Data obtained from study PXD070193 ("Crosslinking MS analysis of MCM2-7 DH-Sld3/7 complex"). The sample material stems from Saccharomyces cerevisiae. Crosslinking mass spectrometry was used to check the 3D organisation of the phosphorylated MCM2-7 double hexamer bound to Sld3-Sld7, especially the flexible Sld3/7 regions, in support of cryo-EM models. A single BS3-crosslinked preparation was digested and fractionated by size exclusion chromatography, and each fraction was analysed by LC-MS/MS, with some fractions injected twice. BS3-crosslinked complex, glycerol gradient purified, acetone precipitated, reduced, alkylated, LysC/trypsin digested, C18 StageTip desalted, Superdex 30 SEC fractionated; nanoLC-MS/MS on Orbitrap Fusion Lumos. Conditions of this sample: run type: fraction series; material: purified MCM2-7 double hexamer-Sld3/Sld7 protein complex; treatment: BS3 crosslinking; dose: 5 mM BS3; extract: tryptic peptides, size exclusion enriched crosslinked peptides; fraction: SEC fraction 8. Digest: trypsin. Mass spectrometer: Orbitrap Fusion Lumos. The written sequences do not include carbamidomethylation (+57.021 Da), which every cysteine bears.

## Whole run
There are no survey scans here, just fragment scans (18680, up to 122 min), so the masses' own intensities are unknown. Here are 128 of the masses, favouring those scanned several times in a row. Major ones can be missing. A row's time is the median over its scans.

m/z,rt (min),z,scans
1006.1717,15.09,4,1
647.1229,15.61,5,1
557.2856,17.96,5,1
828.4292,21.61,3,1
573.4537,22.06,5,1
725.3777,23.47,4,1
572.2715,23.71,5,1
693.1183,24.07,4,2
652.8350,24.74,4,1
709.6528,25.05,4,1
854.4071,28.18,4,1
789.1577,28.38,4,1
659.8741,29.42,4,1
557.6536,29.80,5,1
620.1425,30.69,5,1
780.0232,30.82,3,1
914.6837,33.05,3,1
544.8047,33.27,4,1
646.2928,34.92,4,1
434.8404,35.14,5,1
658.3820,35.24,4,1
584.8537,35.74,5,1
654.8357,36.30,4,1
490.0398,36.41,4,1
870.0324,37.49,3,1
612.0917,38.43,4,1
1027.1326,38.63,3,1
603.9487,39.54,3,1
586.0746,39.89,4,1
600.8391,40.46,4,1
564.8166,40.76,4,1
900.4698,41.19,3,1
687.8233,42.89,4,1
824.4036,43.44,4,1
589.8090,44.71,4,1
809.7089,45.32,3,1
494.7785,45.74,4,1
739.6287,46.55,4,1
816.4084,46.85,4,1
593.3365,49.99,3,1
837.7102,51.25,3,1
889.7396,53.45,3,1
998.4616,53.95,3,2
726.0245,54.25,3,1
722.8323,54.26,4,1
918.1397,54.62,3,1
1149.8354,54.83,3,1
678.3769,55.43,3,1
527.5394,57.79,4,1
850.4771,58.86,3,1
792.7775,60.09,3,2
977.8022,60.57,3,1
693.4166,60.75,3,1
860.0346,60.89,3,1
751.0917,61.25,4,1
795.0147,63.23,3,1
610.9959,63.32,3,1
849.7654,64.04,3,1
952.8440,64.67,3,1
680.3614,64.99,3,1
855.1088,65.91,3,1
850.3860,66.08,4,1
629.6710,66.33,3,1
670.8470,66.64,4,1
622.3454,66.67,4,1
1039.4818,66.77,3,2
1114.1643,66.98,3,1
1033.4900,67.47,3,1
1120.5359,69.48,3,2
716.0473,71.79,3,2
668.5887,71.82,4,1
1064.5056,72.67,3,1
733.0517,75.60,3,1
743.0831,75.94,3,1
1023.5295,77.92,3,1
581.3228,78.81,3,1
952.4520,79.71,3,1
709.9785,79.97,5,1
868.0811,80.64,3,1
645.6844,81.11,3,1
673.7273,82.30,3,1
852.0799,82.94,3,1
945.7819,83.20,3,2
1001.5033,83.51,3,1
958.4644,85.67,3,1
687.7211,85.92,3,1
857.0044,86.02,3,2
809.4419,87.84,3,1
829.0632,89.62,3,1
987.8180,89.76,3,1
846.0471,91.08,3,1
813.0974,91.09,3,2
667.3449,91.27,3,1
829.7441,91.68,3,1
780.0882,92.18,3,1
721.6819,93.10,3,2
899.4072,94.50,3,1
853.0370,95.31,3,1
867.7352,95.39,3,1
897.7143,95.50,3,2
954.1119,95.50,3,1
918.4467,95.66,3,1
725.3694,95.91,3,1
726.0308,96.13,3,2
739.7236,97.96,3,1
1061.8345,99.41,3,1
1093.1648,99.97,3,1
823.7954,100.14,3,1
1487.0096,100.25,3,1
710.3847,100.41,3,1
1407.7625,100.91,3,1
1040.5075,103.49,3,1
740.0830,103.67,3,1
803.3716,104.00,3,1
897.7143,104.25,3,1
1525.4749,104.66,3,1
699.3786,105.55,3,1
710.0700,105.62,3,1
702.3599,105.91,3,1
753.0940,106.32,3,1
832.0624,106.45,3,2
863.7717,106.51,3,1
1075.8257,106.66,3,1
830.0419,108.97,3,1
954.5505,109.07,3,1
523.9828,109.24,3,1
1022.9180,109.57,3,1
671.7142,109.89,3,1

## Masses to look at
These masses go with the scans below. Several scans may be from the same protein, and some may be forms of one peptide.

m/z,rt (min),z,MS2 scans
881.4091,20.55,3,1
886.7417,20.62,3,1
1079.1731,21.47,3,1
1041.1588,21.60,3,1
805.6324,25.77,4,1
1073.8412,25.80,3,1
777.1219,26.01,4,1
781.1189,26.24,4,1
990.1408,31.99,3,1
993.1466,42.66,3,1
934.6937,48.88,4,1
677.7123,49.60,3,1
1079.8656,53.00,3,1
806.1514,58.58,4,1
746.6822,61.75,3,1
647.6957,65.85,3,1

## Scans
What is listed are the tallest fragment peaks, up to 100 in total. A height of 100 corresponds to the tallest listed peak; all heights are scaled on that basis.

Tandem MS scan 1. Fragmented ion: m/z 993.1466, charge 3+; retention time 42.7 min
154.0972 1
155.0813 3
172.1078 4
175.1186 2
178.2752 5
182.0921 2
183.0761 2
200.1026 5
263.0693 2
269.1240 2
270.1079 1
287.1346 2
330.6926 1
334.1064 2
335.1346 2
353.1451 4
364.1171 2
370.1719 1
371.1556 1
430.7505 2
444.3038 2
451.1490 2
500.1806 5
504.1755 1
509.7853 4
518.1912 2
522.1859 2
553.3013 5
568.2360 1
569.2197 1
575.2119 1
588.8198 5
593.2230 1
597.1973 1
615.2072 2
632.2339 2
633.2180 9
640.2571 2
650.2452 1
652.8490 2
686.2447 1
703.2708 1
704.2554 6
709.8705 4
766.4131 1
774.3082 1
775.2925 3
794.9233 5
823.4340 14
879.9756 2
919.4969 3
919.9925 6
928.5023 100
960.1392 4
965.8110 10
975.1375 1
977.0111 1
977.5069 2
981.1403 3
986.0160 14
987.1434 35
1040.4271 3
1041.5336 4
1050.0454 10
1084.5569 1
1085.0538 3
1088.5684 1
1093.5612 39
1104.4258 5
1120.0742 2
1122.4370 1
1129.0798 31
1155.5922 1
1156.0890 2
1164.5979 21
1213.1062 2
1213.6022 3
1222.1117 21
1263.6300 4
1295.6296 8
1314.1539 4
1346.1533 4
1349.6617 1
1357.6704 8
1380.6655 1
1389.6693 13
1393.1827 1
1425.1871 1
Fragment assignments: 172.1078 = a2 | 175.1186 = y1 | 182.0921 = b2-H2O | 183.0761 = b2-NH3 | 200.1026 = b2 | 263.0693 = internal-M(ox)D | 269.1240 = b3-H2O | 270.1079 = b3-NH3 | 287.1346 = b3 | 330.6926 = y5^2+ | 334.1064 = internal-M(ox)DA | 364.1171 = internal-TM(ox)D | 370.1719 = b4-H2O | 371.1556 = b4-NH3 | 430.7505 = y7^2+ | 444.3038 = y3 | 451.1490 = internal-STM(ox)D | 509.7853 = y9^2+ | 518.1912 = b5-NH3 | 553.3013 = y10^2+ | 588.8198 = y11^2+ | 632.2339 = b6-H2O | 633.2180 = b6-NH3 | 650.2452 = b6 | 652.8490 = y12^2+ | 703.2708 = b7-H2O | 704.2554 = b7-NH3 | 709.8705 = y13^2+ | 766.4131 = y14^2+ | 774.3082 = b8-H2O | 775.2925 = b8-NH3 | 794.9233 = y15^2+ | 823.4340 = y16^2+ | 879.9756 = y17^2+ | 919.4969 = y18-H2O^2+ | 919.9925 = y18-NH3^2+ | 928.5023 = y18^2+ | 977.0111 = y19-H2O^2+ | 977.5069 = y19-NH3^2+ | 986.0160 = y19^2+ | 987.1434 = precursor-H2O^3+ | 1041.5336 = y20-NH3^2+ | 1050.0454 = y20^2+ | 1084.5569 = y21-H2O^2+ | 1085.0538 = y21-NH3^2+ | 1088.5684 = y10-NH3 | 1093.5612 = y21^2+ | 1104.4258 = b11-H2O | 1120.0742 = y22-H2O^2+ | 1122.4370 = b11 | 1129.0798 = y22^2+ | 1155.5922 = y23-H2O^2+ | 1156.0890 = y23-NH3^2+ | 1164.5979 = y23^2+ | 1213.1062 = y24-H2O^2+ | 1213.6022 = y24-NH3^2+ | 1222.1117 = y24^2+ | 1263.6300 = y25-CH4SO^2+ | 1295.6296 = y25^2+ | 1314.1539 = y26-CH4SO^2+ | 1346.1533 = y26^2+ | 1357.6704 = y27-CH4SO^2+ | 1380.6655 = y27-H2O^2+ | 1389.6693 = y27^2+ | 1393.1827 = y28-CH4SO^2+ | 1425.1871 = y28^2+
Top candidate: QASTM(ox)DAASQDPIGGLNQASGTSLSEIRR
ID confidence: 99%
Other candidates: none

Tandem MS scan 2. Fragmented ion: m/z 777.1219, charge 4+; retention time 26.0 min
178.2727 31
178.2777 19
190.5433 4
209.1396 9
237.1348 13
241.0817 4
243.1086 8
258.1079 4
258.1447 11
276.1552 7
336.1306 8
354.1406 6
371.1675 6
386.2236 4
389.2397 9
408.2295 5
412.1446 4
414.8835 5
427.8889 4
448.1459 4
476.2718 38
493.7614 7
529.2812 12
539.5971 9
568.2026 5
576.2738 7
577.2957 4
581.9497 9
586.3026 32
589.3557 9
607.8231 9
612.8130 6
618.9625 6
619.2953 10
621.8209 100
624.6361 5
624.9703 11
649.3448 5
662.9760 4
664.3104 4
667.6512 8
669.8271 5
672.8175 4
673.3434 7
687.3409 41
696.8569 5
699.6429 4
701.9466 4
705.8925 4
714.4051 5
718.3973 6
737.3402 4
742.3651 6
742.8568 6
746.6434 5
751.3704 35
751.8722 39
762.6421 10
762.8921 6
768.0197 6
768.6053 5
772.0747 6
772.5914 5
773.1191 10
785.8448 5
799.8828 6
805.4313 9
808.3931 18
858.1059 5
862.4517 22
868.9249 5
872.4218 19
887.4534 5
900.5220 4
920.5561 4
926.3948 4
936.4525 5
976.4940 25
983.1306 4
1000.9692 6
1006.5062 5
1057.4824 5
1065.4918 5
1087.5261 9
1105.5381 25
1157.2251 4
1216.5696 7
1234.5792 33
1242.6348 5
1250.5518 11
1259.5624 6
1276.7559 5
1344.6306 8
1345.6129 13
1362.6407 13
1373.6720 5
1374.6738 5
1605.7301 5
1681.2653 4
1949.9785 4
Fragment assignments: 209.1396 = a2 | 237.1348 = b2 | 243.1086 = internal-QN | 258.1079 = internal-QE | 258.1447 = y2-H2O | 276.1552 = y2 | 371.1675 = internal-QNQ | 389.2397 = y3 | 408.2295 = b7^2+ | 414.8835 = b12^3+ | 476.2718 = y4 | 493.7614 = b9^2+ | 529.2812 = b10^2+ | 577.2957 = b11-H2O^2+ | 581.9497 = b16^3+ | 586.3026 = b11^2+ | 589.3557 = y5 | 612.8130 = b12-H2O^2+ | 621.8209 = b12^2+ | 624.6361 = b17^3+ | 667.6512 = b18^3+ | 672.8175 = y12-H2O^2+ | 687.3409 = b13^2+ | 714.4051 = b6 | 718.3973 = y6 | 737.3402 = y13-NH3^2+ | 742.3651 = b14-H2O^2+ | 742.8568 = b14-NH3^2+ | 751.3704 = b14^2+ | 751.8722 = b14^2+ M+1 | 799.8828 = b15-NH3^2+ | 805.4313 = y7 | 808.3931 = b15^2+ | 862.4517 = y8 | 872.4218 = b16^2+ | 936.4525 = b17^2+ | 976.4940 = y9 | 1000.9692 = b18^2+ | 1065.4918 = b19^2+ | 1087.5261 = y10-H2O | 1105.5381 = y10 | 1216.5696 = y11-H2O | 1234.5792 = y11 | 1242.6348 = b12 | 1250.5518 = b23-NH3^2+ | 1344.6306 = y12-H2O | 1345.6129 = y12-NH3 | 1362.6407 = y12 | 1373.6720 = b13 | 1374.6738 = b13 M+1
Top candidate: HVINIHTGNANAMQNQQEENGSEISIEK
ID confidence: 99%
Other candidates: none

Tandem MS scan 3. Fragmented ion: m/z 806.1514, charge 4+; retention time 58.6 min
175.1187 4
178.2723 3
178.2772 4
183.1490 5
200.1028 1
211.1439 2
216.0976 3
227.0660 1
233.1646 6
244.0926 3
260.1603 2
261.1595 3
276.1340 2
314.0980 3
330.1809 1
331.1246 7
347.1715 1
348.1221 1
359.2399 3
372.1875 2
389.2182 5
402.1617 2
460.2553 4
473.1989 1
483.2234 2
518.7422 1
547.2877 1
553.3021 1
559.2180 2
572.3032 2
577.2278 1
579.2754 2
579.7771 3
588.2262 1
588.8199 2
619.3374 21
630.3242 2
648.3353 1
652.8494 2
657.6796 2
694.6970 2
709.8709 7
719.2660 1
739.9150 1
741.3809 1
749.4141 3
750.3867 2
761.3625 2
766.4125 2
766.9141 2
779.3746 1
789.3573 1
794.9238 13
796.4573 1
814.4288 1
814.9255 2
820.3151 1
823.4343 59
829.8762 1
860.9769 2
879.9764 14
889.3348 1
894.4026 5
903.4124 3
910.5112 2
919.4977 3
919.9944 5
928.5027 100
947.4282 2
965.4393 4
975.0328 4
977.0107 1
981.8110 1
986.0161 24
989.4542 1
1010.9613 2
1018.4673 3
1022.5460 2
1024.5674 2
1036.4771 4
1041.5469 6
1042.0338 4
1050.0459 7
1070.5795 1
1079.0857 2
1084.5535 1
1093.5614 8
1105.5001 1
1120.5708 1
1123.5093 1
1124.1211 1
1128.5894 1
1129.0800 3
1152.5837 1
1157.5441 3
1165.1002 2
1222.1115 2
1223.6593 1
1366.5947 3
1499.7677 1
Against scan 1, the neutral mass is about 244.16 Da heavier. The peaks in common include that scan's y16^2+, y17^2+, y18^2+, y19^2+, y20^2+, y21^2+, y22^2+ and y24^2+. Moved by the same mass: that scan's b6 to 894.4026 (b8 here), b11 to 1366.5947 (b13 here).
Fragment assignments: 175.1187 = y1 | 183.1490 = internal-PI-CO | 200.1028 = internal-QA | 211.1439 = internal-PI | 216.0976 = internal-SQ | 233.1646 = a2 | 244.0926 = internal-QD | 261.1595 = b2 | 276.1340 = internal-FQ | 331.1246 = internal-SQD | 347.1715 = internal-FQA | 348.1221 = internal-TMD | 372.1875 = b3-NH3 | 389.2182 = b3 | 402.1617 = internal-ASQD | 460.2553 = b4 | 547.2877 = b5 | 553.3021 = y10^2+ | 588.8199 = y11^2+ | 619.3374 = y18^3+ | 630.3242 = b6-H2O | 648.3353 = b6 | 652.8494 = y12^2+ | 657.6796 = y19^3+ | 709.8709 = y13^2+ | 761.3625 = b7-H2O | 766.4125 = y14^2+ | 766.9141 = y14^2+ M+1 | 779.3746 = b7 | 794.9238 = y15^2+ | 814.4288 = y16-H2O^2+ | 814.9255 = y16-NH3^2+ | 823.4343 = y16^2+ | 879.9764 = y17^2+ | 894.4026 = b8 | 919.4977 = y18-H2O^2+ | 919.9944 = y18-NH3^2+ | 928.5027 = y18^2+ | 947.4282 = b9-H2O | 965.4393 = b9 | 977.0107 = y19-H2O^2+ | 986.0161 = y19^2+ | 1018.4673 = b10-H2O | 1036.4771 = b10 | 1050.0459 = y20^2+ | 1084.5535 = y21-H2O^2+ | 1093.5614 = y21^2+ | 1105.5001 = b11-H2O | 1120.5708 = y22-NH3^2+ | 1123.5093 = b11 | 1129.0800 = y22^2+ | 1222.1115 = y24^2+ | 1366.5947 = b13
Top candidate: LFQASTMDAASQDPIGGLNQASGTSLSEIRR
ID confidence: 99%
Other candidates: none

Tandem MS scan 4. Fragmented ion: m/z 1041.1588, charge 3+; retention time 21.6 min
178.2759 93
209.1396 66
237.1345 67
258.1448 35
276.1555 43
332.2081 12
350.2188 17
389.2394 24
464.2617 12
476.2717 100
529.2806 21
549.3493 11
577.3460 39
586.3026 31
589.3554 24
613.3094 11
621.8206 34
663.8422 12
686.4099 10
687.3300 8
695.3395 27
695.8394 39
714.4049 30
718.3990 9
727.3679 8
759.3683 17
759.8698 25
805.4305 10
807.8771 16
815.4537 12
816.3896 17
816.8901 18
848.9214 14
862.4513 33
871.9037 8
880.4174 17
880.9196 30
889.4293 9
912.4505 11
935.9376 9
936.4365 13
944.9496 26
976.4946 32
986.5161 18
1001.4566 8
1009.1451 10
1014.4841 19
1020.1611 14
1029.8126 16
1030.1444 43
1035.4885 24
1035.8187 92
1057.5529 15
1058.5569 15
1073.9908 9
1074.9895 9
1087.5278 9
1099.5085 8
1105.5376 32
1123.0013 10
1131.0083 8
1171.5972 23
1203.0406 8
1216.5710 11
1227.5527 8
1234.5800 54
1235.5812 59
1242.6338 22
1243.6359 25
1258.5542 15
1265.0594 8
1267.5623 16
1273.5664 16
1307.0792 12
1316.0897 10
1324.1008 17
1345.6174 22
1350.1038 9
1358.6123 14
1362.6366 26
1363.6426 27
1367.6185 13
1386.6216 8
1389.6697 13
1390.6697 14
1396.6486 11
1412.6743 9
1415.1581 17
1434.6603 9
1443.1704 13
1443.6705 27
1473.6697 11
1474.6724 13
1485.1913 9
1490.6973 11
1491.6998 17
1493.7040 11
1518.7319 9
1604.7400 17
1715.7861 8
Compared with scan 2, this peptide measures about 16.00 Da heavier. Recurring here: scan 2's y5, y6, y7, y8, y9, y10, y11 and y12. Shifted by that mass, divided by the ion's charge: that scan's b13 to 1389.6697, b13^2+ to 695.3395, b14^2+ to 759.3683, b15^2+ to 816.3896, b16^2+ to 880.4174.
Fragment assignments: 209.1396 = a2 | 237.1345 = b2 | 258.1448 = y2-H2O | 276.1555 = y2 | 332.2081 = b3-H2O | 350.2188 = b3 | 389.2394 = y3 | 464.2617 = b4 | 476.2717 = y4 | 529.2806 = b10^2+ | 549.3493 = a5 | 577.3460 = b5 | 586.3026 = b11^2+ | 589.3554 = y5 | 613.3094 = b12-NH3^2+ | 621.8206 = b12^2+ | 686.4099 = a6 | 695.3395 = b13^2+ | 695.8394 = b13^2+ M+1 | 714.4049 = b6 | 718.3990 = y6 | 759.3683 = b14^2+ | 759.8698 = b14^2+ M+1 | 805.4305 = y7 | 807.8771 = b15-NH3^2+ | 815.4537 = b7 | 816.3896 = b15^2+ | 816.8901 = b15^2+ M+1 | 862.4513 = y8 | 871.9037 = b16-NH3^2+ | 880.4174 = b16^2+ | 880.9196 = b16^2+ M+1 | 935.9376 = b17-NH3^2+ | 936.4365 = b17-NH3^2+ M+1 | 976.4946 = y9 | 986.5161 = b9 | 1035.4885 = precursor-NH3^3+ | 1057.5529 = b10 | 1058.5569 = b10 M+1 | 1087.5278 = y10-H2O | 1105.5376 = y10 | 1171.5972 = b11 | 1216.5710 = y11-H2O | 1234.5800 = y11 | 1235.5812 = y11 M+1 | 1242.6338 = b12 | 1243.6359 = b12 M+1 | 1258.5542 = b23-NH3^2+ | 1345.6174 = y12-NH3 | 1358.6123 = b25-NH3^2+ | 1362.6366 = y12 | 1363.6426 = y12 M+1 | 1386.6216 = y25^2+ | 1389.6697 = b13 | 1390.6697 = b13 M+1 | 1415.1581 = b26-NH3^2+ | 1434.6603 = y26-NH3^2+ | 1443.1704 = y26^2+ | 1443.6705 = y26^2+ M+1 | 1473.6697 = y13-NH3 | 1474.6724 = y13-NH3 M+1 | 1490.6973 = y13 | 1491.6998 = y13 M+1 | 1604.7400 = y14 | 1715.7861 = y15-NH3
Top candidate: HVINIHTGNANAM(ox)QNQQEENGSEISIEK
ID confidence: 99%
Other candidates: none

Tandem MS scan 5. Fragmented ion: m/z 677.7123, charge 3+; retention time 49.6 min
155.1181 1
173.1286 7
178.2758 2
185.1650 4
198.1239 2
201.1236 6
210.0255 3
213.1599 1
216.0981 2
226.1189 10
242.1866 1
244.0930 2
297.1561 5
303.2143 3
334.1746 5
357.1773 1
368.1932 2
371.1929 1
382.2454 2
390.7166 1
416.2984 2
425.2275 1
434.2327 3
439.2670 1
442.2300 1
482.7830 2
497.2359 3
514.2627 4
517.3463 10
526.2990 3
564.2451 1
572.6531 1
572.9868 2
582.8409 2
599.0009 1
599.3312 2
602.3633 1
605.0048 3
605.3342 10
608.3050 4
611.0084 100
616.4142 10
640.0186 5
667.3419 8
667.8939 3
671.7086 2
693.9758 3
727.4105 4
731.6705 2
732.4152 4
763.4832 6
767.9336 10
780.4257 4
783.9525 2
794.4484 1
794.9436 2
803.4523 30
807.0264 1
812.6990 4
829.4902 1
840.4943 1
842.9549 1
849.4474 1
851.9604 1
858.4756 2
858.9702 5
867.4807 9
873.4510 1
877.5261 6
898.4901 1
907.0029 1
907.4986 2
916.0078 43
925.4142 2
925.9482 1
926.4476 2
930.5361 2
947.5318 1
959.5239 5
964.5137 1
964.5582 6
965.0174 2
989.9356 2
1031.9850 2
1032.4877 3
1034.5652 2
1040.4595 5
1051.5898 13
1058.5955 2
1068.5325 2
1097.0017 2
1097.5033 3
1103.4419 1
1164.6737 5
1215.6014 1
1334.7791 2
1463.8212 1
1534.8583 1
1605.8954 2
Fragment assignments: 173.1286 = a2 | 198.1239 = internal-PQ-CO | 201.1236 = b2 | 226.1189 = internal-PQ | 297.1561 = internal-PQA | 303.2143 = y2 | 368.1932 = internal-PQAA | 371.1929 = internal-AEK(ac) | 382.2454 = y6^2+ | 416.2984 = y3 | 425.2275 = b8-H2O^2+ | 434.2327 = b8^2+ | 439.2670 = y7^2+ | 442.2300 = internal-AAEK(ac) | 482.7830 = y8^2+ | 497.2359 = internal-PQAAE | 517.3463 = y4 | 526.2990 = y9^2+ | 582.8409 = y10^2+ | 611.0084 = y16^3+ | 616.4142 = y5 | 640.0186 = y17^3+ | 667.3419 = internal-PQAAEK(ac) | 667.8939 = y11^2+ | 671.7086 = precursor-H2O^3+ | 732.4152 = y12^2+ | 763.4832 = y6 | 767.9336 = y13^2+ | 794.4484 = y14-H2O^2+ | 794.9436 = y14-NH3^2+ | 803.4523 = y14^2+ | 849.4474 = b8-H2O | 858.4756 = y15-H2O^2+ | 858.9702 = y15-NH3^2+ | 867.4807 = y15^2+ | 877.5261 = y7 | 907.0029 = y16-H2O^2+ | 907.4986 = y16-NH3^2+ | 916.0078 = y16^2+ | 947.5318 = y8-NH3 | 959.5239 = y17^2+ | 964.5582 = y8 | 1034.5652 = y9-NH3 | 1051.5898 = y9 | 1164.6737 = y10 | 1334.7791 = y11 | 1463.8212 = y12 | 1534.8583 = y13 | 1605.8954 = y14
Top candidate: LSPQAAEK(ac)LSSNFVTIRK
ID confidence: 90%
Other candidates: none

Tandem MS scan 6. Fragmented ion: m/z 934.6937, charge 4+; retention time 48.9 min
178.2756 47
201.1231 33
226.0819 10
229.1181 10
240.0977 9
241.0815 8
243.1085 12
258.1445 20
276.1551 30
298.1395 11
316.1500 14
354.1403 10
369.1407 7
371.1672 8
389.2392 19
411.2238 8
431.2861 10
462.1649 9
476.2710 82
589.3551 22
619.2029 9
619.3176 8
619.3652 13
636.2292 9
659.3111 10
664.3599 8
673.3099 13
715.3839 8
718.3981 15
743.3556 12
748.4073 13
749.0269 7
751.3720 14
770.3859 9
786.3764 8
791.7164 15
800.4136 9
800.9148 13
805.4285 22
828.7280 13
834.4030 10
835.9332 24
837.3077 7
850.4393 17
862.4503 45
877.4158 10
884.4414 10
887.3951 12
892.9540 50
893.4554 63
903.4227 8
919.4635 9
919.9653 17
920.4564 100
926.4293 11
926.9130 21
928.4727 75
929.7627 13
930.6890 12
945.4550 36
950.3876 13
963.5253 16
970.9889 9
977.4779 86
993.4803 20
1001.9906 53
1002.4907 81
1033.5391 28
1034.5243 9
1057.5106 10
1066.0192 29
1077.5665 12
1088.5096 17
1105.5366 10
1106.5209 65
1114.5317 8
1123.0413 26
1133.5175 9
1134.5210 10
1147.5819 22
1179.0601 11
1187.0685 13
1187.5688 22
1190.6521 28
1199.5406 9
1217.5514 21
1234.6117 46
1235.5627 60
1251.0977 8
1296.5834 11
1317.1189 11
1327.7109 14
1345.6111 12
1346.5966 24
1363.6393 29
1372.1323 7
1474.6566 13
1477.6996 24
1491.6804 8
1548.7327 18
Compared with scan 4, the neutral mass is about 614.29 Da heavier. Recurring here: scan 4's y2, y3, y4, y5, y6, y7 and y8.
Fragment assignments: 201.1231 = a2 | 229.1181 = b2 | 243.1085 = internal-QN | 258.1445 = y2-H2O | 276.1551 = y2 | 298.1395 = b3-H2O | 316.1500 = b3 | 371.1672 = internal-QNQ | 389.2392 = y3 | 411.2238 = b4-H2O | 476.2710 = y4 | 589.3551 = y5 | 619.3176 = b18^3+ | 664.3599 = b12^2+ | 673.3099 = y12-H2O^2+ | 718.3981 = y6 | 749.0269 = b21^3+ | 751.3720 = b7 | 791.7164 = b22^3+ | 800.4136 = b15^2+ | 800.9148 = b15^2+ M+1 | 805.4285 = y7 | 834.4030 = b23^3+ | 835.9332 = b16^2+ | 850.4393 = b8 | 862.4503 = y8 | 877.4158 = b24^3+ | 884.4414 = b17-NH3^2+ | 892.9540 = b17^2+ | 893.4554 = b17^2+ M+1 | 919.4635 = b18-H2O^2+ | 919.9653 = b18-NH3^2+ | 928.4727 = b18^2+ | 963.5253 = b9 | 977.4779 = y9 | 993.4803 = b19-NH3^2+ | 1001.9906 = b19^2+ | 1002.4907 = b19^2+ M+1 | 1057.5106 = b20-NH3^2+ | 1066.0192 = b20^2+ | 1077.5665 = b10 | 1088.5096 = y10-H2O | 1106.5209 = y10 | 1114.5317 = b21-NH3^2+ | 1123.0413 = b21^2+ | 1187.0685 = b22^2+ | 1187.5688 = b22^2+ M+1 | 1190.6521 = b11 | 1217.5514 = y11-H2O | 1235.5627 = y11 | 1251.0977 = b23^2+ | 1327.7109 = b12 | 1345.6111 = y12-H2O | 1346.5966 = y12-NH3 | 1474.6566 = y13-NH3 | 1491.6804 = y13
Top candidate: DISIANHVINIHTGNANAM(ox)QNQQEEN(deam)GSEISIEK
ID confidence: 99%
Other candidates: none

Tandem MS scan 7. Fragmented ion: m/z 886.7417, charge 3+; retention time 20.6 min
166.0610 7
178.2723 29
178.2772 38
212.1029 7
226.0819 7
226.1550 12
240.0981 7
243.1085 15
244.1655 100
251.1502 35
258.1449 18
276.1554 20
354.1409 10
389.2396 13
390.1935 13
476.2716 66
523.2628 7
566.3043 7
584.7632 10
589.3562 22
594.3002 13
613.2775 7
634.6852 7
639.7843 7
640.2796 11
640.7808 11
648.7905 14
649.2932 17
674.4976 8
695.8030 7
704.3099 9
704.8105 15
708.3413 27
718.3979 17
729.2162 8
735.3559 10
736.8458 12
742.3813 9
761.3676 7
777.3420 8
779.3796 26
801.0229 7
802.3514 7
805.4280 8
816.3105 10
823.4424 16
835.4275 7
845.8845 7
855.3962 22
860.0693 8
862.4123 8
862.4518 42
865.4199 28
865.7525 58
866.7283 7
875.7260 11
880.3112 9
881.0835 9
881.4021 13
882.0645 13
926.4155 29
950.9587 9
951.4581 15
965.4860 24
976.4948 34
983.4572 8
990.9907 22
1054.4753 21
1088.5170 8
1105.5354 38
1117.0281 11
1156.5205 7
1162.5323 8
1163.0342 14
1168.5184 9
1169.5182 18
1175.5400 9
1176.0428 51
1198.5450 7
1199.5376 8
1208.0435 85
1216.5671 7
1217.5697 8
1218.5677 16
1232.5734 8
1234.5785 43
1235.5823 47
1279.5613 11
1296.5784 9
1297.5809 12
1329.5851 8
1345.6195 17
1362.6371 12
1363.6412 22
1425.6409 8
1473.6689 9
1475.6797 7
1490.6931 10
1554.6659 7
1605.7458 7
Against scan 4, the neutral mass is about 463.25 Da lighter. The peaks in common include that scan's y6, y7, y8, y9, y10, y11, y12 and y13. Moved by the same mass: that scan's b6 to 251.1502 (b2 here), b9 to 523.2628 (b5 here), b10 to 594.3002 (b6 here), b11 to 708.3413 (b7 here), b12 to 779.3796 (b8 here).
Fragment assignments: 243.1085 = internal-GNA | 251.1502 = b2 | 258.1449 = y2-H2O | 276.1554 = y2 | 389.2396 = y3 | 390.1935 = b8^2+ | 476.2716 = y4 | 523.2628 = b5 | 566.3043 = a6 | 584.7632 = b11^2+ | 589.3562 = y5 | 594.3002 = b6 | 639.7843 = b12-H2O^2+ | 640.2796 = b12-NH3^2+ | 640.7808 = b12-NH3^2+ M+1 | 648.7905 = b12^2+ | 649.2932 = b12^2+ M+1 | 704.3099 = b13-NH3^2+ | 704.8105 = b13-NH3^2+ M+1 | 708.3413 = b7 | 718.3979 = y6 | 736.8458 = y13-H2O^2+ | 761.3676 = b8-H2O | 777.3420 = b14^2+ | 779.3796 = b8 | 805.4280 = y7 | 862.4123 = b9-CH4SO | 862.4518 = y8 | 926.4155 = b9 | 976.4948 = y9 | 1054.4753 = b10 | 1088.5170 = y10-NH3 | 1105.5354 = y10 | 1168.5184 = b11 | 1216.5671 = y11-H2O | 1217.5697 = y11-H2O M+1 | 1232.5734 = b12-CH4SO | 1234.5785 = y11 | 1235.5823 = y11 M+1 | 1296.5784 = b12 | 1297.5809 = b12 M+1 | 1345.6195 = y12-NH3 | 1362.6371 = y12 | 1473.6689 = y13-NH3 | 1490.6931 = y13
Top candidate: IHTGNANAM(ox)QNQQEENGSEISIEK
ID confidence: 99%
Other candidates: none

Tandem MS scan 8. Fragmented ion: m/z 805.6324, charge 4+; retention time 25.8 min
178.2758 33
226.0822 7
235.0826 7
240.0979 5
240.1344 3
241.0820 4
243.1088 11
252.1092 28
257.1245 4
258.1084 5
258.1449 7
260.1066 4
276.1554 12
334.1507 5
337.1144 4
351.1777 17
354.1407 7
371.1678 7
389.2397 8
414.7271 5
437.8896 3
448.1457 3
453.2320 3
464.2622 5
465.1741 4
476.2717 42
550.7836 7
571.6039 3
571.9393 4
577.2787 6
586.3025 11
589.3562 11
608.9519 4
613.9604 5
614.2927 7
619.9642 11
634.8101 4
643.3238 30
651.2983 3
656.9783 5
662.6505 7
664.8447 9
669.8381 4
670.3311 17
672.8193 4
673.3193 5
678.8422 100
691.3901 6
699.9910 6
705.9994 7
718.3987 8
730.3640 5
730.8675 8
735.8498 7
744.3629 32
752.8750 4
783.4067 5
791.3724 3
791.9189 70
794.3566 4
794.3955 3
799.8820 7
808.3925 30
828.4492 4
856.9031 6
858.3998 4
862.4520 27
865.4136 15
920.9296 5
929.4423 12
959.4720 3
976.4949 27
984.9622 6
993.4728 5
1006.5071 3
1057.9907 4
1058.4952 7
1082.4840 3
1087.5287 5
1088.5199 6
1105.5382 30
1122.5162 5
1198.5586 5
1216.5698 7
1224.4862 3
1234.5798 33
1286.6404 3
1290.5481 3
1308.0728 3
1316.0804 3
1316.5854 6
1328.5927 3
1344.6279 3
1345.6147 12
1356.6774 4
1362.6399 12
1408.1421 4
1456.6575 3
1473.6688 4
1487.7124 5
Compared with scan 2, the neutral mass is about 114.04 Da heavier. Shared peaks include scan 2's y4, y5, y6, y8, y9, y10, y11 and y12. Moved by the same mass, divided by the ion's charge: that scan's b2 to 351.1777 (b3 here), b6 to 828.4492 (b7 here), b9^2+ to 550.7836 (b10^2+ here), b10^2+ to 586.3025 (b11^2+ here), b11^2+ to 643.3238 (b12^2+ here).
Fragment assignments: 235.0826 = b2-NH3 | 240.0979 = internal-QE-H2O | 243.1088 = internal-QN | 252.1092 = b2 | 257.1245 = internal-QQ | 258.1084 = internal-QE | 258.1449 = y2-H2O | 260.1066 = internal-MQ | 276.1554 = y2 | 334.1507 = b3-NH3 | 351.1777 = b3 | 371.1678 = internal-QNQ | 389.2397 = y3 | 414.7271 = b7^2+ | 464.2622 = b4 | 476.2717 = y4 | 550.7836 = b10^2+ | 577.2787 = b16^3+ | 586.3025 = b11^2+ | 589.3562 = y5 | 619.9642 = b17^3+ | 634.8101 = b12-NH3^2+ | 643.3238 = b12^2+ | 662.6505 = b18^3+ | 669.8381 = b13-H2O^2+ | 670.3311 = b13-NH3^2+ | 672.8193 = y12-H2O^2+ | 673.3193 = y12-H2O^2+ M+1 | 678.8422 = b13^2+ | 691.3901 = b6 | 718.3987 = y6 | 735.8498 = b14-NH3^2+ | 744.3629 = b14^2+ | 794.3566 = y14-NH3^2+ | 799.8820 = b15-NH3^2+ | 808.3925 = b15^2+ | 828.4492 = b7 | 856.9031 = b16-NH3^2+ | 862.4520 = y8 | 865.4136 = b16^2+ | 920.9296 = b17-NH3^2+ | 929.4423 = b17^2+ | 959.4720 = y9-NH3 | 976.4949 = y9 | 984.9622 = b18-NH3^2+ | 993.4728 = b18^2+ | 1057.9907 = b19^2+ | 1058.4952 = b19^2+ M+1 | 1087.5287 = y10-H2O | 1088.5199 = y10-NH3 | 1105.5382 = y10 | 1122.5162 = b20^2+ | 1216.5698 = y11-H2O | 1234.5798 = y11 | 1316.0804 = b24^2+ | 1316.5854 = b24^2+ M+1 | 1344.6279 = y12-H2O | 1345.6147 = y12-NH3 | 1356.6774 = b13 | 1362.6399 = y12 | 1473.6688 = y13-NH3 | 1487.7124 = b14
Top candidate: NHVINIHTGNANAMQNQQEENGSEISIEK
ID confidence: 99%
Other candidates: none

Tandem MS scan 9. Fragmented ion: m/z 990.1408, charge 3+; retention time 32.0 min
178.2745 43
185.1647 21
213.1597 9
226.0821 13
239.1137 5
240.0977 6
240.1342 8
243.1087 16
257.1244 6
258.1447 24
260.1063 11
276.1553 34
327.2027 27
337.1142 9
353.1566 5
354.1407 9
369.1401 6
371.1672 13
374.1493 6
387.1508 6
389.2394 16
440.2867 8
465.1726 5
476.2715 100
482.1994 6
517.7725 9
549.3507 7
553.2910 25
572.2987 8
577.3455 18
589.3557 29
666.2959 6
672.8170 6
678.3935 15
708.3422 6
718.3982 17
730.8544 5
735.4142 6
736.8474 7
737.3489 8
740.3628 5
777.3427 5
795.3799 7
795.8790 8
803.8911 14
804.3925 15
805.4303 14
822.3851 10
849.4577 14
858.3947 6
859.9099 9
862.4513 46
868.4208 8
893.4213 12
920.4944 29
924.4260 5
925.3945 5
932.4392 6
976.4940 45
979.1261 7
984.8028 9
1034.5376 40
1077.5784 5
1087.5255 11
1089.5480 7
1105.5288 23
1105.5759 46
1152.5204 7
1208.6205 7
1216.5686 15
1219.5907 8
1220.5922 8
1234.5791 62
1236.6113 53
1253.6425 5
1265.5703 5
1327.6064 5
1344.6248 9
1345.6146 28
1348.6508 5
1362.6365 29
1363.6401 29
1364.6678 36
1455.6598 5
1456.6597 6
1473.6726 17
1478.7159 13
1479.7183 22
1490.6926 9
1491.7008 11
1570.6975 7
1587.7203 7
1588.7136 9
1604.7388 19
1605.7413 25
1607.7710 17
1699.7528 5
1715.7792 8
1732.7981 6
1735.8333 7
Relative to scan 2, this peptide measures about 137.06 Da lighter. Shared peaks include that scan's y5, y6, y7, y8, y9, y10, y11 and y12. Shifted by that mass, divided by the ion's charge: that scan's b6 to 577.3455 (b5 here), b11^2+ to 517.7725 (b10^2+ here), b12 to 1105.5759 (b11 here), b12^2+ to 553.2910 (b11^2+ here), b13 to 1236.6113 (b12 here).
Fragment assignments: 185.1647 = a2 | 213.1597 = b2 | 239.1137 = internal-HT | 243.1087 = internal-QN | 257.1244 = internal-QQ | 258.1447 = y2-H2O | 260.1063 = internal-MQ | 276.1553 = y2 | 327.2027 = b3 | 369.1401 = internal-QEE-H2O | 371.1672 = internal-QNQ | 374.1493 = internal-MQN | 387.1508 = internal-QEE | 389.2394 = y3 | 440.2867 = b4 | 476.2715 = y4 | 517.7725 = b10^2+ | 549.3507 = a5 | 553.2910 = b11^2+ | 577.3455 = b5 | 589.3557 = y5 | 672.8170 = y12-H2O^2+ | 678.3935 = b6 | 718.3982 = y6 | 730.8544 = b14-H2O^2+ | 735.4142 = b7 | 736.8474 = y13-H2O^2+ | 737.3489 = y13-H2O^2+ M+1 | 795.3799 = b15-NH3^2+ | 795.8790 = b15-NH3^2+ M+1 | 803.8911 = b15^2+ | 804.3925 = b15^2+ M+1 | 805.4303 = y7 | 849.4577 = b8 | 858.3947 = y15-NH3^2+ | 862.4513 = y8 | 920.4944 = b9 | 932.4392 = b17^2+ | 976.4940 = y9 | 1034.5376 = b10 | 1077.5784 = a11 | 1087.5255 = y10-H2O | 1105.5288 = y10 | 1105.5759 = b11 | 1208.6205 = a12 | 1216.5686 = y11-H2O | 1219.5907 = b12-NH3 | 1220.5922 = b12-NH3 M+1 | 1234.5791 = y11 | 1236.6113 = b12 | 1344.6248 = y12-H2O | 1345.6146 = y12-NH3 | 1362.6365 = y12 | 1363.6401 = y12 M+1 | 1364.6678 = b13 | 1473.6726 = y13-NH3 | 1478.7159 = b14 | 1479.7183 = b14 M+1 | 1490.6926 = y13 | 1491.7008 = y13 M+1 | 1587.7203 = y14-NH3 | 1588.7136 = y14-NH3 M+1 | 1604.7388 = y14 | 1605.7413 = y14 M+1 | 1715.7792 = y15-NH3 | 1732.7981 = y15
Top candidate: VINIHTGNANAMQNQQEENGSEISIEK
ID confidence: 99%
Other candidates: none

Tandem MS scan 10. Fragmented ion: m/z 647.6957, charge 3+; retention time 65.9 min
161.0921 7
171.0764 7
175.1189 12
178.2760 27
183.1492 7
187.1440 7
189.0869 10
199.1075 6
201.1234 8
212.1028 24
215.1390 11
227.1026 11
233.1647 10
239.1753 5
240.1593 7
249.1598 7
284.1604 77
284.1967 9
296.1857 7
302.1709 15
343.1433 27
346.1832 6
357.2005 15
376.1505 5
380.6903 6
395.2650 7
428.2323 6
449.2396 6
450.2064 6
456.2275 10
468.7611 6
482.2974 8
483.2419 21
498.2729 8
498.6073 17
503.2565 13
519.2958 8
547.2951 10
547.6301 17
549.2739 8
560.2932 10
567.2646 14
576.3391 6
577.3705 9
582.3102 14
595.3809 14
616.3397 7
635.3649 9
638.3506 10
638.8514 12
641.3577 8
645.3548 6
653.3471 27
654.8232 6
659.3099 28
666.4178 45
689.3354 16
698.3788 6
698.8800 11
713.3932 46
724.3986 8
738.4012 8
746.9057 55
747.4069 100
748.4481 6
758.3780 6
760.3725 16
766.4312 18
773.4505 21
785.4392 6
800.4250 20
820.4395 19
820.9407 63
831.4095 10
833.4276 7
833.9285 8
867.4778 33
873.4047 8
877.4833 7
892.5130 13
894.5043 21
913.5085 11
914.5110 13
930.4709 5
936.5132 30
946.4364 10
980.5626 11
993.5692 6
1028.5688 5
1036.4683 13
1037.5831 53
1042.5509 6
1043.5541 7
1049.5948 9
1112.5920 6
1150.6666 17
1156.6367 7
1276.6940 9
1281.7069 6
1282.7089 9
Fragment assignments: 175.1189 = y1 | 187.1440 = a2 | 215.1390 = b2 | 357.2005 = y6^2+ | 503.2565 = y4 | 616.3397 = y5 | 641.3577 = precursor-H2O^3+ | 713.3932 = y6 | 785.4392 = b7 | 800.4250 = y7 | 913.5085 = y8 | 914.5110 = y8 M+1 | 1042.5509 = y9 | 1043.5541 = y9 M+1
Top candidate: ITESLAK(ac)LELSPIAQER as its M+1 isotope
ID confidence: 90%
Other candidates: none

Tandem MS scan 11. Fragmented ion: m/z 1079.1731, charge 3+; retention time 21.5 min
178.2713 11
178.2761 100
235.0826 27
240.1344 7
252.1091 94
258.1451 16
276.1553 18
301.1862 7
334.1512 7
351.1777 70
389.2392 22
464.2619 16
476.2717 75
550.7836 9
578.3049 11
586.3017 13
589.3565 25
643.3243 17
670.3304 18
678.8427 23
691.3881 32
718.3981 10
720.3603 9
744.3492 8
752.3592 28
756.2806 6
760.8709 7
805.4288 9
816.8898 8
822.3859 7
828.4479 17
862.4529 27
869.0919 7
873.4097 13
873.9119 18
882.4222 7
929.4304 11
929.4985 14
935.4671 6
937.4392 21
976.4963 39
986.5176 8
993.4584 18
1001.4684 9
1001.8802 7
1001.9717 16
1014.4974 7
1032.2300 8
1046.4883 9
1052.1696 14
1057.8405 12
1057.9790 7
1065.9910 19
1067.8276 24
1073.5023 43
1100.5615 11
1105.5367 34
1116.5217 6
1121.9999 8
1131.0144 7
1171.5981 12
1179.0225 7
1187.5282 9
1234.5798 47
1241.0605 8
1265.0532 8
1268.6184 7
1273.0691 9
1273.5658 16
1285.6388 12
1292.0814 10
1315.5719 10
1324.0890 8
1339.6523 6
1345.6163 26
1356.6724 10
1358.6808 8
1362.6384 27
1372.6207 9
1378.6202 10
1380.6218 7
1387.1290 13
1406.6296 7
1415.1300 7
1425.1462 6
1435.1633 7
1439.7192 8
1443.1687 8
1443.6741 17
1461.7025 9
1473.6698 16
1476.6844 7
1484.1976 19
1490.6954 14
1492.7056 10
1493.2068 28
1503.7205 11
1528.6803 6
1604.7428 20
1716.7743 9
Against scan 8, this peptide measures about 16.00 Da heavier. The peaks in common include that scan's y4, y5, y6, y8, y9, y10, y11 and y12. Shifted by that mass, divided by the ion's charge: that scan's b14 to 1503.7205, b14^2+ to 752.3592, b16^2+ to 873.4097, b17^2+ to 937.4392, b18^2+ to 1001.4684.
Fragment assignments: 235.0826 = b2-NH3 | 252.1091 = b2 | 258.1451 = y2-H2O | 276.1553 = y2 | 334.1512 = b3-NH3 | 351.1777 = b3 | 389.2392 = y3 | 464.2619 = b4 | 476.2717 = y4 | 550.7836 = b10^2+ | 578.3049 = b5 | 586.3017 = b11^2+ | 589.3565 = y5 | 643.3243 = b12^2+ | 670.3304 = b13-NH3^2+ | 678.8427 = b13^2+ | 691.3881 = b6 | 718.3981 = y6 | 752.3592 = b14^2+ | 805.4288 = y7 | 828.4479 = b7 | 862.4529 = y8 | 873.4097 = b16^2+ | 873.9119 = b16^2+ M+1 | 929.4985 = b8 | 937.4392 = b17^2+ | 976.4963 = y9 | 986.5176 = b9 | 1001.4684 = b18^2+ | 1001.9717 = b18^2+ M+1 | 1057.8405 = precursor-CH4SO^3+ | 1065.9910 = b19^2+ | 1073.5023 = precursor-NH3^3+ | 1100.5615 = b10 | 1105.5367 = y10 | 1121.9999 = b20-NH3^2+ | 1171.5981 = b11 | 1179.0225 = b21-NH3^2+ | 1187.5282 = b21^2+ | 1234.5798 = y11 | 1241.0605 = y23-CH4SO^2+ | 1268.6184 = b12-NH3 | 1273.0691 = y23^2+ | 1273.5658 = y23^2+ M+1 | 1285.6388 = b12 | 1315.5719 = b24-NH3^2+ | 1324.0890 = b24^2+ | 1339.6523 = b13-NH3 | 1345.6163 = y12-NH3 | 1356.6724 = b13 | 1362.6384 = y12 | 1380.6218 = b25^2+ | 1415.1300 = b26-H2O^2+ | 1439.7192 = b14-CH4SO | 1443.1687 = y26^2+ | 1443.6741 = y26^2+ M+1 | 1473.6698 = y13-NH3 | 1484.1976 = y27-NH3^2+ | 1490.6954 = y13 | 1492.7056 = y27^2+ | 1493.2068 = y27^2+ M+1 | 1503.7205 = b14 | 1604.7428 = y14
Top candidate: NHVINIHTGNANAM(ox)QNQQEENGSEISIEK
ID confidence: 99%
Other candidates: none

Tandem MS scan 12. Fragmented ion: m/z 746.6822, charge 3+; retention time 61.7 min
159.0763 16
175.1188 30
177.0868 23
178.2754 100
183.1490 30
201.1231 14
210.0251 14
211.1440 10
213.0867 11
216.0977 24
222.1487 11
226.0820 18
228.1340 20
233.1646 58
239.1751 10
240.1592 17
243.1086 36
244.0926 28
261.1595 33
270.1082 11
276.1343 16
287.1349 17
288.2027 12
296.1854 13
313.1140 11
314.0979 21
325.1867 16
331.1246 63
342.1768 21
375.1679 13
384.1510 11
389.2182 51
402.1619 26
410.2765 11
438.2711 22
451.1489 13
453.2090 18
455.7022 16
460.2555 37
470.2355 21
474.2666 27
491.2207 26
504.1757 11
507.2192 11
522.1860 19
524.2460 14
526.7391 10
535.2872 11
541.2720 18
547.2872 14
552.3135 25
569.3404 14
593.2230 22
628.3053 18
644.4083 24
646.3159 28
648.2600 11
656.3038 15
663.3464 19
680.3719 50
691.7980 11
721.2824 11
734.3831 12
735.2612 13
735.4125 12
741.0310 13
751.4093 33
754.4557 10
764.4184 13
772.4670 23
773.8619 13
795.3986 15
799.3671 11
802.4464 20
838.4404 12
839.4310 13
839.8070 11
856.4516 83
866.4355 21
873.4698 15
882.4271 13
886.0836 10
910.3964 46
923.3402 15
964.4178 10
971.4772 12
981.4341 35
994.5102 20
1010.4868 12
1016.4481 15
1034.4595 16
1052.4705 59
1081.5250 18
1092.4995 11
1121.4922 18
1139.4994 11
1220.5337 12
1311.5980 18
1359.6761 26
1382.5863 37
Compared with scan 3, the neutral mass is about 983.55 Da lighter. Shared peaks include that scan's b2, b3, b4 and b5.
Fragment assignments: 159.0763 = y2-H2O | 177.0868 = y2 | 228.1340 = internal-IGG | 233.1646 = a2 | 261.1595 = b2 | 287.1349 = y3-H2O | 313.1140 = internal-SQD-H2O | 325.1867 = internal-PIGG | 331.1246 = internal-SQD | 342.1768 = internal-GGLN | 389.2182 = b3 | 402.1619 = y4-NH3 | 438.2711 = internal-PIGGL | 451.1489 = internal-STM(ox)D | 460.2555 = b4 | 547.2872 = b5 | 552.3135 = internal-PIGGLN | 628.3053 = y7-H2O | 646.3159 = y7 | 838.4404 = y9-H2O | 839.4310 = y9-NH3 | 856.4516 = y9 | 910.3964 = b8 | 971.4772 = y10 | 981.4341 = b9 | 1034.4595 = b10-H2O | 1052.4705 = b10 | 1081.5250 = y11-H2O | 1121.4922 = b11-H2O | 1139.4994 = b11 | 1382.5863 = b13
Top candidate: LFQASTM(ox)DAASQDPIGGLNQAS
ID confidence: 99%
Other candidates: none

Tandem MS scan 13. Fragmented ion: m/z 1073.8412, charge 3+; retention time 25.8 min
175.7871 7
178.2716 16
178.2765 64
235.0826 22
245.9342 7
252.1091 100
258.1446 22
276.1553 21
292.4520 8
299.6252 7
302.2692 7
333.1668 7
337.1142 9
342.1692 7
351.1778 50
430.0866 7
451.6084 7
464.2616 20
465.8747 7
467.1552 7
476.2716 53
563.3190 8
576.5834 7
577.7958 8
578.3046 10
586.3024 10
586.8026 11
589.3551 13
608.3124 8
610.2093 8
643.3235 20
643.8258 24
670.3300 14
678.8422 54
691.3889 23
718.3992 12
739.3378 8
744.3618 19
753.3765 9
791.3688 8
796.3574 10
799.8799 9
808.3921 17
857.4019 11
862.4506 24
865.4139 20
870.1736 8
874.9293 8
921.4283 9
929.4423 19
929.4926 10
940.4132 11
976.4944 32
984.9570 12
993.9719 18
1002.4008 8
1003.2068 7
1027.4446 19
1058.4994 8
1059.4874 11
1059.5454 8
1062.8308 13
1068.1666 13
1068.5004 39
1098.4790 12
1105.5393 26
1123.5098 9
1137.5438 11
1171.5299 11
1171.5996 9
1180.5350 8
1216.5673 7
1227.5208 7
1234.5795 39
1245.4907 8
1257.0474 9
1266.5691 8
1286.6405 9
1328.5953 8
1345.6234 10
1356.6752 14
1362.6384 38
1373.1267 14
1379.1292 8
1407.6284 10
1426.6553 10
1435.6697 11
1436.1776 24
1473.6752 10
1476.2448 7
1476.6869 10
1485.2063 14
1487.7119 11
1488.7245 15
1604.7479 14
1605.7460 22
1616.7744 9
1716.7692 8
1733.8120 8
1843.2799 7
The same neutral mass as scan 8, in a different charge state and at about the same time. Recurring here: scan 8's y4, y5, y6, y8, y9, y10, y11 and y12.
Fragment assignments: 235.0826 = b2-NH3 | 252.1091 = b2 | 258.1446 = y2-H2O | 276.1553 = y2 | 333.1668 = b3-H2O | 351.1778 = b3 | 464.2616 = b4 | 476.2716 = y4 | 578.3046 = b5 | 586.3024 = b11^2+ | 586.8026 = b11^2+ M+1 | 589.3551 = y5 | 643.3235 = b12^2+ | 643.8258 = b12^2+ M+1 | 670.3300 = b13-NH3^2+ | 678.8422 = b13^2+ | 691.3889 = b6 | 718.3992 = y6 | 744.3618 = b14^2+ | 799.8799 = b15-NH3^2+ | 808.3921 = b15^2+ | 862.4506 = y8 | 865.4139 = b16^2+ | 929.4423 = b17^2+ | 929.4926 = b8 | 976.4944 = y9 | 984.9570 = b18-NH3^2+ | 1068.1666 = precursor-NH3^3+ | 1068.5004 = precursor-NH3^3+ M+1 | 1105.5393 = y10 | 1171.5996 = b11 | 1216.5673 = y11-H2O | 1234.5795 = y11 | 1345.6234 = y12-NH3 | 1356.6752 = b13 | 1362.6384 = y12 | 1407.6284 = b26-NH3^2+ | 1426.6553 = y26-NH3^2+ | 1473.6752 = y13-NH3 | 1487.7119 = b14 | 1488.7245 = b14 M+1 | 1604.7479 = y14 | 1605.7460 = y14 M+1
Top candidate: NHVINIHTGNANAMQNQQEENGSEISIEK
ID confidence: 99%
Other candidates: none

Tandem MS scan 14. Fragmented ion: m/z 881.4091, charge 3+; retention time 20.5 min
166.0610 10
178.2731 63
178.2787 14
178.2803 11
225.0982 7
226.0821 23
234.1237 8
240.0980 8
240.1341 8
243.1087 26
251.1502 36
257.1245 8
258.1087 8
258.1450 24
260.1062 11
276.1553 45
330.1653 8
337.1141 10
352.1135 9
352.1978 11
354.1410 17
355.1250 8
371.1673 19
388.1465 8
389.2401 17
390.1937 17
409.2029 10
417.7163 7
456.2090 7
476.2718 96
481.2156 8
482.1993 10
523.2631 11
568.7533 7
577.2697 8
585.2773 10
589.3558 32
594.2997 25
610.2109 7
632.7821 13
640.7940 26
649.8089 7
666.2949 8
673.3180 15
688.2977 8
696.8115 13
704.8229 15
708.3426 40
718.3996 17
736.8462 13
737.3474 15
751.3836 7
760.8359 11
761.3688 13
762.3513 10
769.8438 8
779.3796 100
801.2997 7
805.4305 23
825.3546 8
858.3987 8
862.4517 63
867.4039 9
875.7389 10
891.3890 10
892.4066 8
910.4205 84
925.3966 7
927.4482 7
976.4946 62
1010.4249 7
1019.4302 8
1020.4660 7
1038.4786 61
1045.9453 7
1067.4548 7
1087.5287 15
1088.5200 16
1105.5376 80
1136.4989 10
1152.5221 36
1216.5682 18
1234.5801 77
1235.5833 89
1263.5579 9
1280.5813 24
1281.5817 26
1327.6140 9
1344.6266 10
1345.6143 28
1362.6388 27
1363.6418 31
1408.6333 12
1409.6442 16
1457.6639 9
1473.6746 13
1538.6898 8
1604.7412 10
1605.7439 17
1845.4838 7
Compared with scan 7, the neutral mass is about 16.00 Da lighter. The peaks in common include that scan's y5, y6, y7, y8, y9, y10, y11 and y12. Shifted by that mass, divided by the ion's charge: scan 7's b9 to 910.4205, b10 to 1038.4786, b11 to 1152.5221, b12 to 1280.5813, b12^2+ to 640.7940.
Fragment assignments: 240.0980 = internal-QE-H2O | 243.1087 = internal-QN | 251.1502 = b2 | 257.1245 = internal-QQ | 258.1087 = internal-QE | 258.1450 = y2-H2O | 260.1062 = internal-MQ | 276.1553 = y2 | 330.1653 = internal-SEI | 352.1978 = b3 | 371.1673 = internal-QNQ | 388.1465 = internal-ENGS | 389.2401 = y3 | 390.1937 = b8^2+ | 476.2718 = y4 | 523.2631 = b5 | 577.2697 = b6-NH3 | 589.3558 = y5 | 594.2997 = b6 | 640.7940 = b12^2+ | 704.8229 = b13^2+ | 708.3426 = b7 | 718.3996 = y6 | 736.8462 = y13-H2O^2+ | 737.3474 = y13-H2O^2+ M+1 | 751.3836 = a8 | 760.8359 = b14-NH3^2+ | 761.3688 = b8-H2O | 762.3513 = b8-NH3 | 779.3796 = b8 | 805.4305 = y7 | 825.3546 = b15-NH3^2+ | 862.4517 = y8 | 875.7389 = precursor-NH3^3+ | 892.4066 = b9-H2O | 910.4205 = b9 | 976.4946 = y9 | 1020.4660 = b10-H2O | 1038.4786 = b10 | 1087.5287 = y10-H2O | 1088.5200 = y10-NH3 | 1105.5376 = y10 | 1152.5221 = b11 | 1216.5682 = y11-H2O | 1234.5801 = y11 | 1235.5833 = y11 M+1 | 1263.5579 = b12-NH3 | 1280.5813 = b12 | 1281.5817 = b12 M+1 | 1344.6266 = y12-H2O | 1345.6143 = y12-NH3 | 1362.6388 = y12 | 1363.6418 = y12 M+1 | 1408.6333 = b13 | 1409.6442 = b13 M+1 | 1473.6746 = y13-NH3 | 1604.7412 = y14 | 1605.7439 = y14 M+1
Top candidate: IHTGNANAMQNQQEENGSEISIEK
ID confidence: 99%
Other candidates: none

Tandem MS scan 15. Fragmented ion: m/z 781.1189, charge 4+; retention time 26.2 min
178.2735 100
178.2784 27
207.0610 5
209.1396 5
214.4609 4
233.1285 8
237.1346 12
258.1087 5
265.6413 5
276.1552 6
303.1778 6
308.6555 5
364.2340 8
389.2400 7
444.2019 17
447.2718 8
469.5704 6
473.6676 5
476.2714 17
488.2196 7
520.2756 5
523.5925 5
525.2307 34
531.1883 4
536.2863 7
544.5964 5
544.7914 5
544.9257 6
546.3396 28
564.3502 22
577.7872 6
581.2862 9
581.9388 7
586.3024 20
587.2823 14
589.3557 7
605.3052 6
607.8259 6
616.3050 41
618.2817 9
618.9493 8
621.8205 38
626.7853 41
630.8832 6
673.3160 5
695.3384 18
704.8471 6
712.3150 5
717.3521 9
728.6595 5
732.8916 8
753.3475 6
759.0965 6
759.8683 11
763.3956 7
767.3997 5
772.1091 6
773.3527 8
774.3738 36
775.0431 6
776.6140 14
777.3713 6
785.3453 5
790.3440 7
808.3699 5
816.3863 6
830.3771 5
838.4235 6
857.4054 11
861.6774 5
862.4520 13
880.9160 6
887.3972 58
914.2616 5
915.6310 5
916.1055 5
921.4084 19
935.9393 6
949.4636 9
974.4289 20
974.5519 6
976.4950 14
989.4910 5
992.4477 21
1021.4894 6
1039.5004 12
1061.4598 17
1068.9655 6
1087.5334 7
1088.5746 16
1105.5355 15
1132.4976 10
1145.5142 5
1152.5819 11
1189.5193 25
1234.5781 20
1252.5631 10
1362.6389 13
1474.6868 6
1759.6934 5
Same neutral mass as scan 4, in a different charge state, but 5 min later. Shared peaks include that scan's y3, y4, y5, y8, y9, y10, y11 and y12.
Fragment assignments: 209.1396 = a2 | 237.1346 = b2 | 276.1552 = y2 | 389.2400 = y3 | 476.2714 = y4 | 520.2756 = b10-H2O^2+ | 544.5964 = b15^3+ | 544.9257 = b15^3+ M+1 | 577.7872 = b11-NH3^2+ | 586.3024 = b11^2+ | 587.2823 = b16^3+ | 589.3557 = y5 | 621.8205 = b12^2+ | 673.3160 = y12-NH3^2+ | 695.3384 = b13^2+ | 776.6140 = precursor-H2O^4+ | 816.3863 = b15^2+ | 862.4520 = y8 | 935.9393 = b17-NH3^2+ | 976.4950 = y9 | 992.4477 = b27^3+ | 1087.5334 = y10-H2O | 1105.5355 = y10 | 1234.5781 = y11 | 1362.6389 = y12
Top candidate: HVINIHTGNANAM(ox)QNQQEENGSEISIEK
ID confidence: 99%
Other candidates: none

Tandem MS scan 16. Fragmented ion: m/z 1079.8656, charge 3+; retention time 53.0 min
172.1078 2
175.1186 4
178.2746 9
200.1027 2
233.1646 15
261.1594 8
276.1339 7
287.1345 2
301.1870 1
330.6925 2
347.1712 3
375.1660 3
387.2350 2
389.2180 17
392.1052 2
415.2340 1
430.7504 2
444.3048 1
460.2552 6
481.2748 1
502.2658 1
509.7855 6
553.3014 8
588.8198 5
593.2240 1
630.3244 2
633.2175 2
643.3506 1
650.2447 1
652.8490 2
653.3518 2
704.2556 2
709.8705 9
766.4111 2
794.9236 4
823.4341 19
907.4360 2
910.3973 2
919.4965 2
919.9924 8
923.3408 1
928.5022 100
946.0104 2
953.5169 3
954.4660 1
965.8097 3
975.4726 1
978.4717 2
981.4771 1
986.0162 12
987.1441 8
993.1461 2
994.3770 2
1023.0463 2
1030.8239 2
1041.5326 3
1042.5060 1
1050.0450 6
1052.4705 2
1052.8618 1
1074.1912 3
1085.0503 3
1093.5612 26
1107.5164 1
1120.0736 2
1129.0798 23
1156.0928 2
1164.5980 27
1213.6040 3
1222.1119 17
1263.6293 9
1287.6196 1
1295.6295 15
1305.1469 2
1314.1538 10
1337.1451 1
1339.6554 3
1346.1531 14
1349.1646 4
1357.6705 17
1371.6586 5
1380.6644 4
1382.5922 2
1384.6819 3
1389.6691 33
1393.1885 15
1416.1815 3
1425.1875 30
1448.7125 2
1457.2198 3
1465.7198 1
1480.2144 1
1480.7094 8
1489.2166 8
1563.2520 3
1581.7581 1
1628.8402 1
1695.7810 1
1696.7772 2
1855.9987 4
Compared with scan 3, the neutral mass is about 16.00 Da heavier. Recurring here: that scan's y15^2+, y16^2+, y18^2+, y19^2+, y20^2+, y21^2+, y22^2+ and y24^2+. Shifted by that mass: scan 3's b8 to 910.3973, b10 to 1052.4705, b13 to 1382.5922.
Fragment assignments: 172.1078 = internal-QA-CO | 175.1186 = y1 | 200.1027 = internal-QA | 233.1646 = a2 | 261.1594 = b2 | 276.1339 = internal-FQ | 287.1345 = internal-QAS | 330.6925 = y5^2+ | 347.1712 = internal-FQA | 387.2350 = y6^2+ | 389.2180 = b3 | 430.7504 = y7^2+ | 444.3048 = y3 | 460.2552 = b4 | 481.2748 = y8^2+ | 509.7855 = y9^2+ | 553.3014 = y10^2+ | 588.8198 = y11^2+ | 630.3244 = b6-H2O | 643.3506 = y5-NH3 | 652.8490 = y12^2+ | 653.3518 = y12^2+ M+1 | 709.8705 = y13^2+ | 766.4111 = y14^2+ | 794.9236 = y15^2+ | 823.4341 = y16^2+ | 910.3973 = b8 | 919.4965 = y18-H2O^2+ | 919.9924 = y18-NH3^2+ | 928.5022 = y18^2+ | 986.0162 = y19^2+ | 993.1461 = y29^3+ | 1041.5326 = y20-NH3^2+ | 1050.0450 = y20^2+ | 1052.4705 = b10 | 1074.1912 = precursor-NH3^3+ | 1085.0503 = y21-NH3^2+ | 1093.5612 = y21^2+ | 1120.0736 = y22-H2O^2+ | 1129.0798 = y22^2+ | 1156.0928 = y23-NH3^2+ | 1164.5980 = y23^2+ | 1213.6040 = y24-NH3^2+ | 1222.1119 = y24^2+ | 1263.6293 = y25-CH4SO^2+ | 1295.6295 = y25^2+ | 1314.1538 = y26-CH4SO^2+ | 1337.1451 = y26-H2O^2+ | 1346.1531 = y26^2+ | 1357.6705 = y27-CH4SO^2+ | 1380.6644 = y27-H2O^2+ | 1382.5922 = b13 | 1389.6691 = y27^2+ | 1393.1885 = y28-CH4SO^2+ | 1416.1815 = y28-H2O^2+ | 1425.1875 = y28^2+ | 1457.2198 = y29-CH4SO^2+ | 1480.2144 = y29-H2O^2+ | 1480.7094 = y29-NH3^2+ | 1489.2166 = y29^2+ | 1628.8402 = y16-NH3 | 1855.9987 = y18
Top candidate: LFQASTM(ox)DAASQDPIGGLNQASGTSLSEIRR
ID confidence: 99%
Other candidates: none

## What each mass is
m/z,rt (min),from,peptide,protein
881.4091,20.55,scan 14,IHTGNANAMQNQQEENGSEISIEK,MCM5
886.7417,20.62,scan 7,IHTGNANAM(ox)QNQQEENGSEISIEK,MCM5
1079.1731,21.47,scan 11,NHVINIHTGNANAM(ox)QNQQEENGSEISIEK,MCM5
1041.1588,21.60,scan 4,HVINIHTGNANAM(ox)QNQQEENGSEISIEK,MCM5
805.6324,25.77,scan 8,NHVINIHTGNANAMQNQQEENGSEISIEK,MCM5
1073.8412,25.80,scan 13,NHVINIHTGNANAMQNQQEENGSEISIEK,MCM5
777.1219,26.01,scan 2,HVINIHTGNANAMQNQQEENGSEISIEK,MCM5
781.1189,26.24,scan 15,HVINIHTGNANAM(ox)QNQQEENGSEISIEK,MCM5
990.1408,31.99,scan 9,VINIHTGNANAMQNQQEENGSEISIEK,MCM5
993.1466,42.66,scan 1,QASTM(ox)DAASQDPIGGLNQASGTSLSEIRR,MCM5
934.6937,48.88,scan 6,DISIANHVINIHTGNANAM(ox)QNQQEEN(deam)GSEISIEK,MCM5
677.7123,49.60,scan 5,LSPQAAEK(ac)LSSNFVTIRK,MCM5
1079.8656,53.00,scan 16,LFQASTM(ox)DAASQDPIGGLNQASGTSLSEIRR,MCM5
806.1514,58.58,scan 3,LFQASTMDAASQDPIGGLNQASGTSLSEIRR,MCM5
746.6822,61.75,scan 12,LFQASTM(ox)DAASQDPIGGLNQAS,MCM5
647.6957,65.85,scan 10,ITESLAK(ac)LELSPIAQER as its M+1 isotope,MCM5

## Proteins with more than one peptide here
- Scans 1, 2, 3, 4, 5, 6, 7, 8, 9, 10, 11, 12, 13, 14, 15 and 16: 10 peptides of Minichromosome maintenance protein 5 (MCM5, P29496). These scans cover residues 565-598, 614-631, 659-675 and 683-713 of its 775 residues.